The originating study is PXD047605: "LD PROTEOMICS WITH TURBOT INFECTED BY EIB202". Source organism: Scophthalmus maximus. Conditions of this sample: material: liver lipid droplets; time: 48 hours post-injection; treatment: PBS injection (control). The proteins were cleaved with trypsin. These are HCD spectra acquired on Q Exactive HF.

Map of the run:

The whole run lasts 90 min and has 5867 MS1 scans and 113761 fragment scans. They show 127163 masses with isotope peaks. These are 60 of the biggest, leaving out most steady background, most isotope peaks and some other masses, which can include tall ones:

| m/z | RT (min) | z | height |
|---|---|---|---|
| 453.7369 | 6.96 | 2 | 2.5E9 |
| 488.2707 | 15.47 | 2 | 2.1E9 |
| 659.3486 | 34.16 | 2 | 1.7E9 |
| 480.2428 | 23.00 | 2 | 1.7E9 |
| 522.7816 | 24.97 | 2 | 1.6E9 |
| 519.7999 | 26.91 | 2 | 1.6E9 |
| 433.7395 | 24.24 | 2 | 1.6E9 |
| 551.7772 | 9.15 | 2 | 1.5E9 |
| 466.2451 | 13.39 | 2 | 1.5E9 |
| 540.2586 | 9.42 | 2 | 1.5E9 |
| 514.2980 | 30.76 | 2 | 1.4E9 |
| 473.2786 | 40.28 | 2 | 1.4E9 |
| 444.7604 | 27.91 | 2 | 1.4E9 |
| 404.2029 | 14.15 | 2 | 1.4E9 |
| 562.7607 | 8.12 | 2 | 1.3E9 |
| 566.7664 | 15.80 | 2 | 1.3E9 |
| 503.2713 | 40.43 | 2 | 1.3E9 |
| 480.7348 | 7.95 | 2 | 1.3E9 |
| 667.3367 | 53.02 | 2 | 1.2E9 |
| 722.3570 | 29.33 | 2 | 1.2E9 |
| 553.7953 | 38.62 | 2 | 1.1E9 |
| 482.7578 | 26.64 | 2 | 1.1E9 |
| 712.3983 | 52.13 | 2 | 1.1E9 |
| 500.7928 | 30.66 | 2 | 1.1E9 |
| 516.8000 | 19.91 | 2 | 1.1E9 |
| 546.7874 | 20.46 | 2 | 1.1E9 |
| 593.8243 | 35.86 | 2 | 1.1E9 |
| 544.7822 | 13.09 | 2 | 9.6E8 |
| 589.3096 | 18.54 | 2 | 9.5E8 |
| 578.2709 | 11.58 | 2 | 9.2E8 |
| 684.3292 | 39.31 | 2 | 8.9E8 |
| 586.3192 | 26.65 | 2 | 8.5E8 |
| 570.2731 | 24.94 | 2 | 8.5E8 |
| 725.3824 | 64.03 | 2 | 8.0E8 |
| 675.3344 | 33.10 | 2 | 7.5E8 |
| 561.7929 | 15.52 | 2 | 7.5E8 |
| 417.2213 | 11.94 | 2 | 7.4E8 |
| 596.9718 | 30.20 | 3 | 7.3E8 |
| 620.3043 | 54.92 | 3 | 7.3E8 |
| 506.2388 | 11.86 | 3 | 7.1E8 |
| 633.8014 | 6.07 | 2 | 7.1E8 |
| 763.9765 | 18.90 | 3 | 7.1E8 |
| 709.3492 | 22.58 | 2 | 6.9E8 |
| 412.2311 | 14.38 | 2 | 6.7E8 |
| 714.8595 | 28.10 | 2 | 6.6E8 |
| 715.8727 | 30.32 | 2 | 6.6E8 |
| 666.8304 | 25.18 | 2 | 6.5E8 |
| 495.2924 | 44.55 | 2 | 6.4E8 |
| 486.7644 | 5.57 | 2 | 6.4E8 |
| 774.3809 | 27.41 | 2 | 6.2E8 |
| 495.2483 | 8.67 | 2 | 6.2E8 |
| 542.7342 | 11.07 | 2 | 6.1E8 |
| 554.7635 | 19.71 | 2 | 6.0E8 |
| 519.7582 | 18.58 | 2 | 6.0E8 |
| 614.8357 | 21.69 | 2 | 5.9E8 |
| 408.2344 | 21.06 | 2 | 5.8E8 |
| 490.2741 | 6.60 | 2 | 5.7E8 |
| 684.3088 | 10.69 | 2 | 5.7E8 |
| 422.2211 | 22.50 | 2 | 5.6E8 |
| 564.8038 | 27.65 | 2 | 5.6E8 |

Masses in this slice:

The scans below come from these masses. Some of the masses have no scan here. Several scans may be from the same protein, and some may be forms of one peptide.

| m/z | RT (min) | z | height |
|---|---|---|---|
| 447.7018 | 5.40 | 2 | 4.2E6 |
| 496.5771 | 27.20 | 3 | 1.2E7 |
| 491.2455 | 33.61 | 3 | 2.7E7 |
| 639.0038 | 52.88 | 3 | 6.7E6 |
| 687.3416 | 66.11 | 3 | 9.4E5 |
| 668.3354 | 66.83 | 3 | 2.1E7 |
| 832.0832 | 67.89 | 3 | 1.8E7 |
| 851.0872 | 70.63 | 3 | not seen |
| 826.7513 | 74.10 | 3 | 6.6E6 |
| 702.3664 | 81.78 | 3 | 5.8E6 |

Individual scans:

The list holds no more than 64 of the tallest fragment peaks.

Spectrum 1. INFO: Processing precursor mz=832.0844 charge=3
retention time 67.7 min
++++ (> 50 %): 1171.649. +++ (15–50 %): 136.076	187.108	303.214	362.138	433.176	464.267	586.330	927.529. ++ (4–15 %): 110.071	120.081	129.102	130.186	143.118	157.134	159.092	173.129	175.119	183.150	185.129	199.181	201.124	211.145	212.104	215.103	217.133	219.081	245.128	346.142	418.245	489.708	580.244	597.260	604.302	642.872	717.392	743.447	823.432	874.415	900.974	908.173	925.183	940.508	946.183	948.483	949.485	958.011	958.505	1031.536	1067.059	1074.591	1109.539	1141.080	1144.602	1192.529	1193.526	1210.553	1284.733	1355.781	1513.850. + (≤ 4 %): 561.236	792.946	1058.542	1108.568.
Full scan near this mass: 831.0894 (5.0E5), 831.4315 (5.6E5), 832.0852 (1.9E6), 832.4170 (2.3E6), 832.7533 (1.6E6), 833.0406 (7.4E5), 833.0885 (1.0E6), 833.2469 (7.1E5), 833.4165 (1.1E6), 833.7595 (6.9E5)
Fragment assignments: 175.119 y1+ | 303.214 y2+ | 418.245 y3+ | 604.302 y5+ | 717.392 y6+ | 927.529 y8+ | 464.267 y8++ | 1074.591 y9+ | 1171.649 y10+ | 586.330 y10++ | 1284.733 y11+ | 642.872 y11++ | 1355.781 y12+ | 1513.850 y14+ | 792.946 y15++ | 900.974 y17++ | 958.011 y18++ | 1031.536 y19++ | 1067.059 y20++ | 215.103 b2+ | 362.138 b3+ | 433.176 b4+ | 580.244 b5+ | 949.485 y18-NH3++ | 1058.542 y20-NH3++ | 187.108 a2+ | 157.134 internal AL-CO | 183.150 internal LP-CO | 185.129 internal AL | 211.145 internal LP | 217.133 internal PF-CO | 219.081 internal M(ox)A | 245.128 internal PF | 120.081 immonium F | 958.505 y18++ 13C
Ranked matches: {"DVM(ox)AFNSEAGTALPFPIIADDKR": "99%"}
From: Peroxiredoxin-6 (Prx6, D8X0S5)

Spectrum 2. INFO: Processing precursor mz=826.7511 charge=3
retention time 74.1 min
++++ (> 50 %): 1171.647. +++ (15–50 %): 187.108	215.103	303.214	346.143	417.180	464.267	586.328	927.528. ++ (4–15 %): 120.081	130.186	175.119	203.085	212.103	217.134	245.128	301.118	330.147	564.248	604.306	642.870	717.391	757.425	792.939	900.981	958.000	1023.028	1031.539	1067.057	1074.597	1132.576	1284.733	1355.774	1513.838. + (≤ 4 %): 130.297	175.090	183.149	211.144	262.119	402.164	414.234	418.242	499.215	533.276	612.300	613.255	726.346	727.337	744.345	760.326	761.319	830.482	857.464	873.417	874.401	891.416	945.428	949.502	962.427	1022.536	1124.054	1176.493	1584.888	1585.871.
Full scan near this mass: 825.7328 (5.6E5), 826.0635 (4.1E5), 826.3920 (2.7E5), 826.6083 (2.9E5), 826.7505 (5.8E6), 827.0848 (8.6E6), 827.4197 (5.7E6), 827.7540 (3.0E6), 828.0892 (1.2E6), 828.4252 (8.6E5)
Against scan 1, the neutral mass is about 16.00 Da lighter. Recurring here: that scan's y11++, y12+, y14+, y15++, y17++, y18++, y19++ and y20++. Shifted by that mass: scan 1's b3+ to 346.143, b4+ to 417.180, b5+ to 564.248.
Fragment assignments: 175.119 y1+ | 303.214 y2+ | 418.242 y3+ | 604.306 y5+ | 717.391 y6+ | 830.482 y7+ | 927.528 y8+ | 464.267 y8++ | 1074.597 y9+ | 1171.647 y10+ | 586.328 y10++ | 1284.733 y11+ | 642.870 y11++ | 1355.774 y12+ | 1513.838 y14+ | 757.425 y14++ | 1584.888 y15+ | 792.939 y15++ | 857.464 y16++ | 900.981 y17++ | 958.000 y18++ | 1031.539 y19++ | 1067.057 y20++ | 1132.576 y21++ | 215.103 b2+ | 346.143 b3+ | 417.180 b4+ | 564.248 b5+ | 1022.536 y19-H2O++ | 1023.028 y19-NH3++ | 1124.054 y21-NH3++ | 1176.493 b12-H2O+ | 187.108 a2+ | 175.090 internal MA-CO | 183.149 internal LP-CO | 203.085 internal MA | 211.144 internal LP | 217.134 internal PF-CO | 245.128 internal PF | 262.119 internal FN | 402.164 internal NSEA | 120.081 immonium F
Ranked matches: {"DVMAFNSEAGTALPFPIIADDKR": "99%"}
From: Peroxiredoxin-6 (Prx6, D8X0S5)

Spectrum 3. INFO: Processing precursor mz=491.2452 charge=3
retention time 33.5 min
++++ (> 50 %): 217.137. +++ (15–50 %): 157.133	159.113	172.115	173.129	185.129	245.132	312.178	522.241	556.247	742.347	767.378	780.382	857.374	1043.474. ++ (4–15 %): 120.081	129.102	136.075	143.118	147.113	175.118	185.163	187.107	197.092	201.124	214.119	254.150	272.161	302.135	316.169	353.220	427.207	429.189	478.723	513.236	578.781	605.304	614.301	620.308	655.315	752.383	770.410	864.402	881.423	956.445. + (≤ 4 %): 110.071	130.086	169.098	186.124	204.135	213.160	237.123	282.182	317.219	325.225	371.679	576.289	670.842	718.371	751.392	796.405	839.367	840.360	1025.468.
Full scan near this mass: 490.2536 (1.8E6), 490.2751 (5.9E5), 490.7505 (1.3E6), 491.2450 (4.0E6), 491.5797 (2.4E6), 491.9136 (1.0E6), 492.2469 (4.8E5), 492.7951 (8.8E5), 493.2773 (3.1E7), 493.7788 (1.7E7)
Fragment assignments: 175.118 y1+ | 312.178 y2+ | 427.207 y3+ | 556.247 y4+ | 655.315 y5+ | 742.347 y6+ | 371.679 y6++ | 857.374 y7+ | 429.189 y7++ | 956.445 y8+ | 478.723 y8++ | 1043.474 y9+ | 522.241 y9++ | 578.781 y10++ | 614.301 y11++ | 670.842 y12++ | 245.132 b2+ | 316.169 b3+ | 839.367 y7-H2O+ | 1025.468 y9-H2O+ | 513.236 y9-H2O++ | 217.137 a2+ | 157.133 internal IA-CO | 159.113 internal SV-CO | 169.098 internal SV-H2O | 173.129 internal LS-CO | 185.129 internal IA | 187.107 internal SV | 201.124 internal LS | 254.150 internal ALS-H2O | 272.161 internal ALS | 302.135 internal SVD | 110.071 immonium H
Ranked matches: {"MIALSVDSVEDHR": "99%"}
From: Peroxiredoxin-6 (Prx6, D8X0S5)

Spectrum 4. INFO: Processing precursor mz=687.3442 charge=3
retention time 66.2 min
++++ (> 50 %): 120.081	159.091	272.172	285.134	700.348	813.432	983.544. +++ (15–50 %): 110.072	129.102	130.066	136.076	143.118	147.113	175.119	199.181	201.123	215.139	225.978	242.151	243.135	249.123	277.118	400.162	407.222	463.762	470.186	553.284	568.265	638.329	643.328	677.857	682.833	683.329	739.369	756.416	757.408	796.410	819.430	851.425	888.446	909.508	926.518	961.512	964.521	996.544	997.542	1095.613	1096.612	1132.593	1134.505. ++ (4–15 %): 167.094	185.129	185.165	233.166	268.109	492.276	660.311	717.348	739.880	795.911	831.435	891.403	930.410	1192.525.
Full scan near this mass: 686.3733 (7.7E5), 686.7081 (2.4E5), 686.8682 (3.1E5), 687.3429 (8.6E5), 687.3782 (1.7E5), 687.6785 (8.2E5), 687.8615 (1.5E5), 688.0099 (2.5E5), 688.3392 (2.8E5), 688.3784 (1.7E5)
Fragment assignments: 175.119 y1+ | 272.172 y2+ | 553.284 y4+ | 700.348 y5+ | 813.432 y6+ | 407.222 y6++ | 926.518 y7+ | 463.762 y7++ | 983.544 y8+ | 492.276 y8++ | 757.408 y13++ | 888.446 y15++ | 285.134 b2+ | 400.162 b3+ | 660.311 b5+ | 717.348 b6+ | 891.403 b8+ | 1134.505 b10+ | 683.329 y5-NH3+ | 796.410 y6-NH3+ | 909.508 y7-NH3+ | 110.072 immonium H | 120.081 immonium F | 159.091 immonium W
Ranked matches: {"FHDFLGSSWGILFSH(cam)PR": "75%"}
From: Peroxiredoxin-6 (Prx6, D8X0S5), if the peptide is right

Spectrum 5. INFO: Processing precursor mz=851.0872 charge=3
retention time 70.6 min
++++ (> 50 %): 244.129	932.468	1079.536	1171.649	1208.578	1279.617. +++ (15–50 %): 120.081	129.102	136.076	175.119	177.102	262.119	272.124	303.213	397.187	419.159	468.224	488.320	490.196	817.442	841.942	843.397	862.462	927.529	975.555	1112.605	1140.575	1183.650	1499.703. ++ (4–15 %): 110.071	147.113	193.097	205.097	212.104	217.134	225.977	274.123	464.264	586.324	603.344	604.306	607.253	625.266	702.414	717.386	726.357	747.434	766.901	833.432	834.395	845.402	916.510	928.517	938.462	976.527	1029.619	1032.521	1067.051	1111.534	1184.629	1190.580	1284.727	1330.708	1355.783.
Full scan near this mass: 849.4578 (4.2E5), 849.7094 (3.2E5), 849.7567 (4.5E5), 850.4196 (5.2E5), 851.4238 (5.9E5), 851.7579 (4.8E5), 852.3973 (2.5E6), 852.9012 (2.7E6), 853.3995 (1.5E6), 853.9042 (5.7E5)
Relative to scan 1, this peptide measures about 57.01 Da heavier. Recurring here: that scan's y6+, y8+, y8++, y10+, y10++, y11+, y12+ and y20++. Shifted by that mass: that scan's b4+ to 490.196.
Fragment assignments: 175.119 y1+ | 303.213 y2+ | 604.306 y5+ | 717.386 y6+ | 927.529 y8+ | 464.264 y8++ | 1171.649 y10+ | 586.324 y10++ | 1284.727 y11+ | 1355.783 y12+ | 1067.051 y20++ | 1140.575 y21++ | 272.124 b2+ | 419.159 b3+ | 490.196 b4+ | 244.129 a2+ | 845.402 precursor-NH3+++ | 120.081 immonium F
Ranked matches: {"(cam)-DVM(ox)AFNSEAGTALPFPIIADDKR": "55%", "D(cam)VM(ox)AFNSEAGTALPFPIIADDKR": "10%"}
From: Peroxiredoxin-6 (Prx6, D8X0S5), if the peptide is right

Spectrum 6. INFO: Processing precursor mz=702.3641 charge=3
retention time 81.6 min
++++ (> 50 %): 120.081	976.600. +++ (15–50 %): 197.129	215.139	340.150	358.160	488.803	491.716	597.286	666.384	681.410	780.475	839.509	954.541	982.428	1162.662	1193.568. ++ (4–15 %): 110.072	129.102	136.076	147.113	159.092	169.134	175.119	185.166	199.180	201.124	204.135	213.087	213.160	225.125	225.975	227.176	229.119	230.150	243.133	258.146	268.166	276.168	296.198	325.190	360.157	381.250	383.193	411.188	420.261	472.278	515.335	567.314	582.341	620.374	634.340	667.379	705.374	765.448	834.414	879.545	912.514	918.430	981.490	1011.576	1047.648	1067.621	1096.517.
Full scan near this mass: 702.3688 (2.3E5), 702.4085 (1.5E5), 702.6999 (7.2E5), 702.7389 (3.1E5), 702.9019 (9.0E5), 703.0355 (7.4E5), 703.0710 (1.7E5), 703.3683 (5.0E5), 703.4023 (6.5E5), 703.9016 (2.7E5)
Fragment assignments: 147.113 y1+ | 204.135 y2+ | 634.340 y6+ | 705.374 y7+ | 834.414 y8+ | 981.490 y9+ | 1096.517 y10+ | 1193.568 y11+ | 597.286 y11++ | 268.166 b3+ | 381.250 b4+ | 666.384 b7+ | 765.448 b8+ | 912.514 b9+ | 129.102 y1-H2O+ | 201.124 y4-NH3++ | 360.157 internal FPD | 120.081 immonium F
Ranked matches: {"PGLLLGDVFPDFEADTTIGK": "99%"}
From: Peroxiredoxin-6 (Prx6, D8X0S5)
Likely also present: EIDAPVVVFIFR/2 at m/z 702.90, with 175.119 y1+ | 243.133 b2+ | 358.160 b3+ | 582.341 y4+ | 681.410 y5+ | 780.475 y6+ | 879.545 y7+ | 976.600 y8+ | 1162.662 y10+

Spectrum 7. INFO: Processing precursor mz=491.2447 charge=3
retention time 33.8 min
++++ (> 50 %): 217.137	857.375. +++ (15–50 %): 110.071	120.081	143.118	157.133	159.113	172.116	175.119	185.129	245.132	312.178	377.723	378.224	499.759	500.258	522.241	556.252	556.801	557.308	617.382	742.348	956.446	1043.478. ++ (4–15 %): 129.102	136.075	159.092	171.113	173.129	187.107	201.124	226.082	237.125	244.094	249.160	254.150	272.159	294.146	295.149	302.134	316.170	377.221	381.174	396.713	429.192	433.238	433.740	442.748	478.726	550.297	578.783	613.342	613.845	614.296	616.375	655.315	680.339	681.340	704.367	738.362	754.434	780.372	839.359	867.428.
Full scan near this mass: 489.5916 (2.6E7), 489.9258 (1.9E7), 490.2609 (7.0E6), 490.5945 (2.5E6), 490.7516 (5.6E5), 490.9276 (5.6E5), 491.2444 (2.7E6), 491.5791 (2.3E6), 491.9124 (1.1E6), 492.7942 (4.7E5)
Same precursor as scan 3 and at about the same time. Shared peaks include scan 3's y7+, y7++, y8+, y8++, y9+, y9++, y10++ and y11++.
Fragment assignments: 175.119 y1+ | 312.178 y2+ | 556.252 y4+ | 655.315 y5+ | 742.348 y6+ | 857.375 y7+ | 429.192 y7++ | 956.446 y8+ | 478.726 y8++ | 1043.478 y9+ | 522.241 y9++ | 578.783 y10++ | 614.296 y11++ | 245.132 b2+ | 316.170 b3+ | 295.149 y2-NH3+ | 839.359 y7-H2O+ | 217.137 a2+ | 157.133 internal IA-CO | 159.113 internal SV-CO | 173.129 internal LS-CO | 185.129 internal IA | 187.107 internal SV | 201.124 internal LS | 254.150 internal ALS-H2O | 272.159 internal ALS | 302.134 internal SVD | 110.071 immonium H
Ranked matches: {"MIALSVDSVEDHR": "99%"}
From: Peroxiredoxin-6 (Prx6, D8X0S5)

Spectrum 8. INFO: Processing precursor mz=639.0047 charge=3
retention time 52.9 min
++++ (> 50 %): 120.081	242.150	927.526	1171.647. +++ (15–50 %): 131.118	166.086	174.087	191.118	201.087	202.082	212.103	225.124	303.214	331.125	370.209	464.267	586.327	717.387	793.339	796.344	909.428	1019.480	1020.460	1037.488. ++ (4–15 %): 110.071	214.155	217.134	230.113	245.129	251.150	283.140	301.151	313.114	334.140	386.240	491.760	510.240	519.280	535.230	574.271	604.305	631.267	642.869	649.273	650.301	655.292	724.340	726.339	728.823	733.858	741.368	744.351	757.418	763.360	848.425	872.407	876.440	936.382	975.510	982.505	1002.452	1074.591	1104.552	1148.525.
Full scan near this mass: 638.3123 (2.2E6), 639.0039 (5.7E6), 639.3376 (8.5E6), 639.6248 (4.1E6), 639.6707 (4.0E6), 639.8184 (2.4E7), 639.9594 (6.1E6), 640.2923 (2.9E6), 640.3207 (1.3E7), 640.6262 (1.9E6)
Compared with scan 2, this peptide measures about 563.24 Da lighter. Recurring here: that scan's y6+, y8+, y8++, y9+, y10+, y10++, y11++ and y14++.
Fragment assignments: 303.214 y2+ | 604.305 y5+ | 717.387 y6+ | 927.526 y8+ | 464.267 y8++ | 1074.591 y9+ | 1171.647 y10+ | 586.327 y10++ | 642.869 y11++ | 757.418 y14++ | 202.082 b2+ | 331.125 b3+ | 631.267 b7+ | 744.351 b8+ | 313.114 b3-H2O+ | 726.339 b8-H2O+ | 174.087 a2+ | 201.087 internal EA | 212.103 internal AGT-H2O | 217.134 internal PF-CO | 230.113 internal AGT | 245.129 internal PF | 301.151 internal AGTA | 120.081 immonium F
Ranked matches: {"NSEAGTALPFPIIADDKR": "99%"}
From: Peroxiredoxin-6 (Prx6, D8X0S5)

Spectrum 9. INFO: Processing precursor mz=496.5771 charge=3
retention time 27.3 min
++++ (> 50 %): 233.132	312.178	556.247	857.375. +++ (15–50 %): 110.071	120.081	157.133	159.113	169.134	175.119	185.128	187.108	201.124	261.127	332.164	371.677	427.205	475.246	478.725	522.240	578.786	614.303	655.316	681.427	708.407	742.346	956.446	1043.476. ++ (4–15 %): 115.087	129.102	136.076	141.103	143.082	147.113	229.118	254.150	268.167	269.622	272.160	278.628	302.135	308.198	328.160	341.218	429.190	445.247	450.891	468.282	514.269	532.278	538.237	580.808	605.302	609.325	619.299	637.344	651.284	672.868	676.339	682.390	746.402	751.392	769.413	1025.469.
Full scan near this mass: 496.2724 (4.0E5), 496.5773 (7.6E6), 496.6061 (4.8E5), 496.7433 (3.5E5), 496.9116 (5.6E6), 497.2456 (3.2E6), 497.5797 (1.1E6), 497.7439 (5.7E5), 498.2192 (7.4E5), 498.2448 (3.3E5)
Relative to scan 3, this peptide measures about 16.00 Da heavier. The peaks in common include scan 3's y7+, y7++, y8+, y8++, y9+, y9++, y10++ and y11++. Moved by the same mass: that scan's b2+ to 261.127, b3+ to 332.164.
Fragment assignments: 175.119 y1+ | 312.178 y2+ | 427.205 y3+ | 556.247 y4+ | 278.628 y4++ | 655.316 y5+ | 328.160 y5++ | 742.346 y6+ | 371.677 y6++ | 857.375 y7+ | 429.190 y7++ | 956.446 y8+ | 478.725 y8++ | 1043.476 y9+ | 522.240 y9++ | 578.786 y10++ | 614.303 y11++ | 261.127 b2+ | 332.164 b3+ | 445.247 b4+ | 532.278 b5+ | 538.237 y4-H2O+ | 269.622 y4-H2O++ | 1025.469 y9-H2O+ | 605.302 y11-H2O++ | 268.167 b3-CH4SO+ | 468.282 b5-CH4SO+ | 514.269 b5-H2O+ | 769.413 b8-CH4SO+ | 233.132 a2+ | 475.246 precursor-CH4SO+++ | 157.133 internal IA-CO | 159.113 internal SV-CO | 185.128 internal IA | 187.108 internal SV | 201.124 internal LS | 229.118 internal VE | 254.150 internal ALS-H2O | 272.160 internal ALS | 302.135 internal SVD | 110.071 immonium H
Ranked matches: {"M(ox)IALSVDSVEDHR": "99%"}
From: Peroxiredoxin-6 (Prx6, D8X0S5)

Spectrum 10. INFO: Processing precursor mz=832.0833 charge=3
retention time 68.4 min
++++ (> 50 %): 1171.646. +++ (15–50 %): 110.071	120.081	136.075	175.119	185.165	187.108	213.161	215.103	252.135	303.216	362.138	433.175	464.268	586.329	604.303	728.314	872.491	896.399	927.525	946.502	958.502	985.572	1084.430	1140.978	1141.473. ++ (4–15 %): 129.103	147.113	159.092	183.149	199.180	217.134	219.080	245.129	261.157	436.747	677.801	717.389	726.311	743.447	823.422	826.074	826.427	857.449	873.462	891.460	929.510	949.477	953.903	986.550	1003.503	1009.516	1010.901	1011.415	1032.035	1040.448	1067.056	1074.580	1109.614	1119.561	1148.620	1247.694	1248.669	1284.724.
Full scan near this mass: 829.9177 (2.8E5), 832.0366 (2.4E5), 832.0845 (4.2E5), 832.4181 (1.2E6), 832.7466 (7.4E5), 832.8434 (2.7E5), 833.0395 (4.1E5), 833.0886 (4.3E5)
The same precursor as scan 1. Shared peaks include scan 1's y6+, y8+, y8++, y9+, y10+, y10++, y11+ and y20++.
Fragment assignments: 175.119 y1+ | 303.216 y2+ | 604.303 y5+ | 717.389 y6+ | 927.525 y8+ | 464.268 y8++ | 1074.580 y9+ | 1171.646 y10+ | 586.329 y10++ | 1284.724 y11+ | 857.449 y16++ | 1067.056 y20++ | 215.103 b2+ | 362.138 b3+ | 433.175 b4+ | 949.477 y18-NH3++ | 187.108 a2+ | 826.074 precursor-H2O+++ | 217.134 internal PF-CO | 219.080 internal M(ox)A | 245.129 internal PF | 120.081 immonium F
Ranked matches: {"DVM(ox)AFNSEAGTALPFPIIADDKR": "99%"}
From: Peroxiredoxin-6 (Prx6, D8X0S5)

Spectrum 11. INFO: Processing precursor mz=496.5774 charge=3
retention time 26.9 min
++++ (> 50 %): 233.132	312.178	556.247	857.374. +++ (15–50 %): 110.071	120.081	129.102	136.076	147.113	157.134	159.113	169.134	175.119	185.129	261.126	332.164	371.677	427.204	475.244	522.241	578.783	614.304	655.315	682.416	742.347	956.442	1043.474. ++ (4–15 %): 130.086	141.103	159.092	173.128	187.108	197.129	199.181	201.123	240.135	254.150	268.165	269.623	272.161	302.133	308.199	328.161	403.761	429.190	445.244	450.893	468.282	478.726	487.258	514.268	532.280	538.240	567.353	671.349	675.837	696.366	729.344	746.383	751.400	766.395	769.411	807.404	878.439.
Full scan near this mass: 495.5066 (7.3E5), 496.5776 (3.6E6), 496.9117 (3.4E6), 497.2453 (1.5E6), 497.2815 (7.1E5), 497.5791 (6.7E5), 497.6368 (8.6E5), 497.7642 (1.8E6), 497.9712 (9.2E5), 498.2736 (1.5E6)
Same precursor as scan 9 and at about the same time. The peaks in common include that scan's y7+, y7++, y8+, y8++, y9+, y9++, y10++ and y11++.
Fragment assignments: 175.119 y1+ | 312.178 y2+ | 427.204 y3+ | 556.247 y4+ | 655.315 y5+ | 328.161 y5++ | 742.347 y6+ | 371.677 y6++ | 857.374 y7+ | 429.190 y7++ | 956.442 y8+ | 478.726 y8++ | 1043.474 y9+ | 522.241 y9++ | 578.783 y10++ | 614.304 y11++ | 261.126 b2+ | 332.164 b3+ | 445.244 b4+ | 532.280 b5+ | 538.240 y4-H2O+ | 269.623 y4-H2O++ | 197.129 b2-CH4SO+ | 268.165 b3-CH4SO+ | 468.282 b5-CH4SO+ | 514.268 b5-H2O+ | 567.353 b6-CH4SO+ | 769.411 b8-CH4SO+ | 233.132 a2+ | 475.244 precursor-CH4SO+++ | 157.134 internal IA-CO | 159.113 internal SV-CO | 173.128 internal LS-CO | 185.129 internal IA | 187.108 internal SV | 201.123 internal LS | 254.150 internal ALS-H2O | 272.161 internal ALS | 302.133 internal SVD | 110.071 immonium H
Ranked matches: {"M(ox)IALSVDSVEDHR": "99%"}
From: Peroxiredoxin-6 (Prx6, D8X0S5)

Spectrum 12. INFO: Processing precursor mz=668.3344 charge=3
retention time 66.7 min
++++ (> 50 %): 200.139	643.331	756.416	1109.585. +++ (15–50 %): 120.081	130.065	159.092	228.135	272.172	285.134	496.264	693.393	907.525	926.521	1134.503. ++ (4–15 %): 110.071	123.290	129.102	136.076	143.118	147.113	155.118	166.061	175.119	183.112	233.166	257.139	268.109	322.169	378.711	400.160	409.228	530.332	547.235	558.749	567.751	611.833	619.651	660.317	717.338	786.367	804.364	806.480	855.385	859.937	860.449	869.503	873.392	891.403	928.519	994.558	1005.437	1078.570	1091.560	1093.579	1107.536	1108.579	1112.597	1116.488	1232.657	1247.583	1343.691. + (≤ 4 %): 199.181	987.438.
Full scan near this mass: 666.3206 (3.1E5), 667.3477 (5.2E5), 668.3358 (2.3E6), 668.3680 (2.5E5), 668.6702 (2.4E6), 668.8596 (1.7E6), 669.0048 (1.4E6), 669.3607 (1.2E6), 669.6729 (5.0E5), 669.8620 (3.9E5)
Fragment assignments: 175.119 y1+ | 272.172 y2+ | 409.228 y3+ | 496.264 y4+ | 643.331 y5+ | 322.169 y5++ | 756.416 y6+ | 378.711 y6++ | 869.503 y7+ | 926.521 y8+ | 1112.597 y9+ | 1343.691 y12+ | 859.937 y15++ | 285.134 b2+ | 400.160 b3+ | 547.235 b4+ | 660.317 b5+ | 717.338 b6+ | 804.364 b7+ | 891.403 b8+ | 1134.503 b10+ | 567.751 b10++ | 1247.583 b11+ | 786.367 b7-H2O+ | 873.392 b8-H2O+ | 1116.488 b10-H2O+ | 558.749 b10-H2O++ | 257.139 a2+ | 110.071 immonium H | 120.081 immonium F | 159.092 immonium W
Ranked matches: {"FHDFLGSSWGILFSHPR": "99%"}
From: Peroxiredoxin-6 (Prx6, D8X0S5)

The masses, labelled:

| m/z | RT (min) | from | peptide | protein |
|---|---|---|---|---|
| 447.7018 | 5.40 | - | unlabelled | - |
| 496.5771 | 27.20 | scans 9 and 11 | M(ox)IALSVDSVEDHR | Prx6 |
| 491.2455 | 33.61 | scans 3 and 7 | MIALSVDSVEDHR | Prx6 |
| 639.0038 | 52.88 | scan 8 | NSEAGTALPFPIIADDKR | Prx6 |
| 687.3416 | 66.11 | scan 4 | FHDFLGSSWGILFSH(cam)PR (uncertain) | Prx6, if the peptide is right |
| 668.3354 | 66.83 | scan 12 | FHDFLGSSWGILFSHPR | Prx6 |
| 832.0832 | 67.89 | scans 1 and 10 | DVM(ox)AFNSEAGTALPFPIIADDKR | Prx6 |
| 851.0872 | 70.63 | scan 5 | (cam)-DVM(ox)AFNSEAGTALPFPIIADDKR (uncertain) | Prx6, if the peptide is right |
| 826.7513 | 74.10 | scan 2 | DVMAFNSEAGTALPFPIIADDKR | Prx6 |
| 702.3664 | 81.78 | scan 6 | PGLLLGDVFPDFEADTTIGK | Prx6 |

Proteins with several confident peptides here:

- Scans 1, 2, 3, 6, 7, 8, 9, 10, 11 and 12: 5 peptides of Peroxiredoxin-6 (Prx6, D8X0S5). These scans cover residues 2-21, 24-40, 67-79 and 84-106 of its 221 residues. Scans 4 and 5 may belong here too.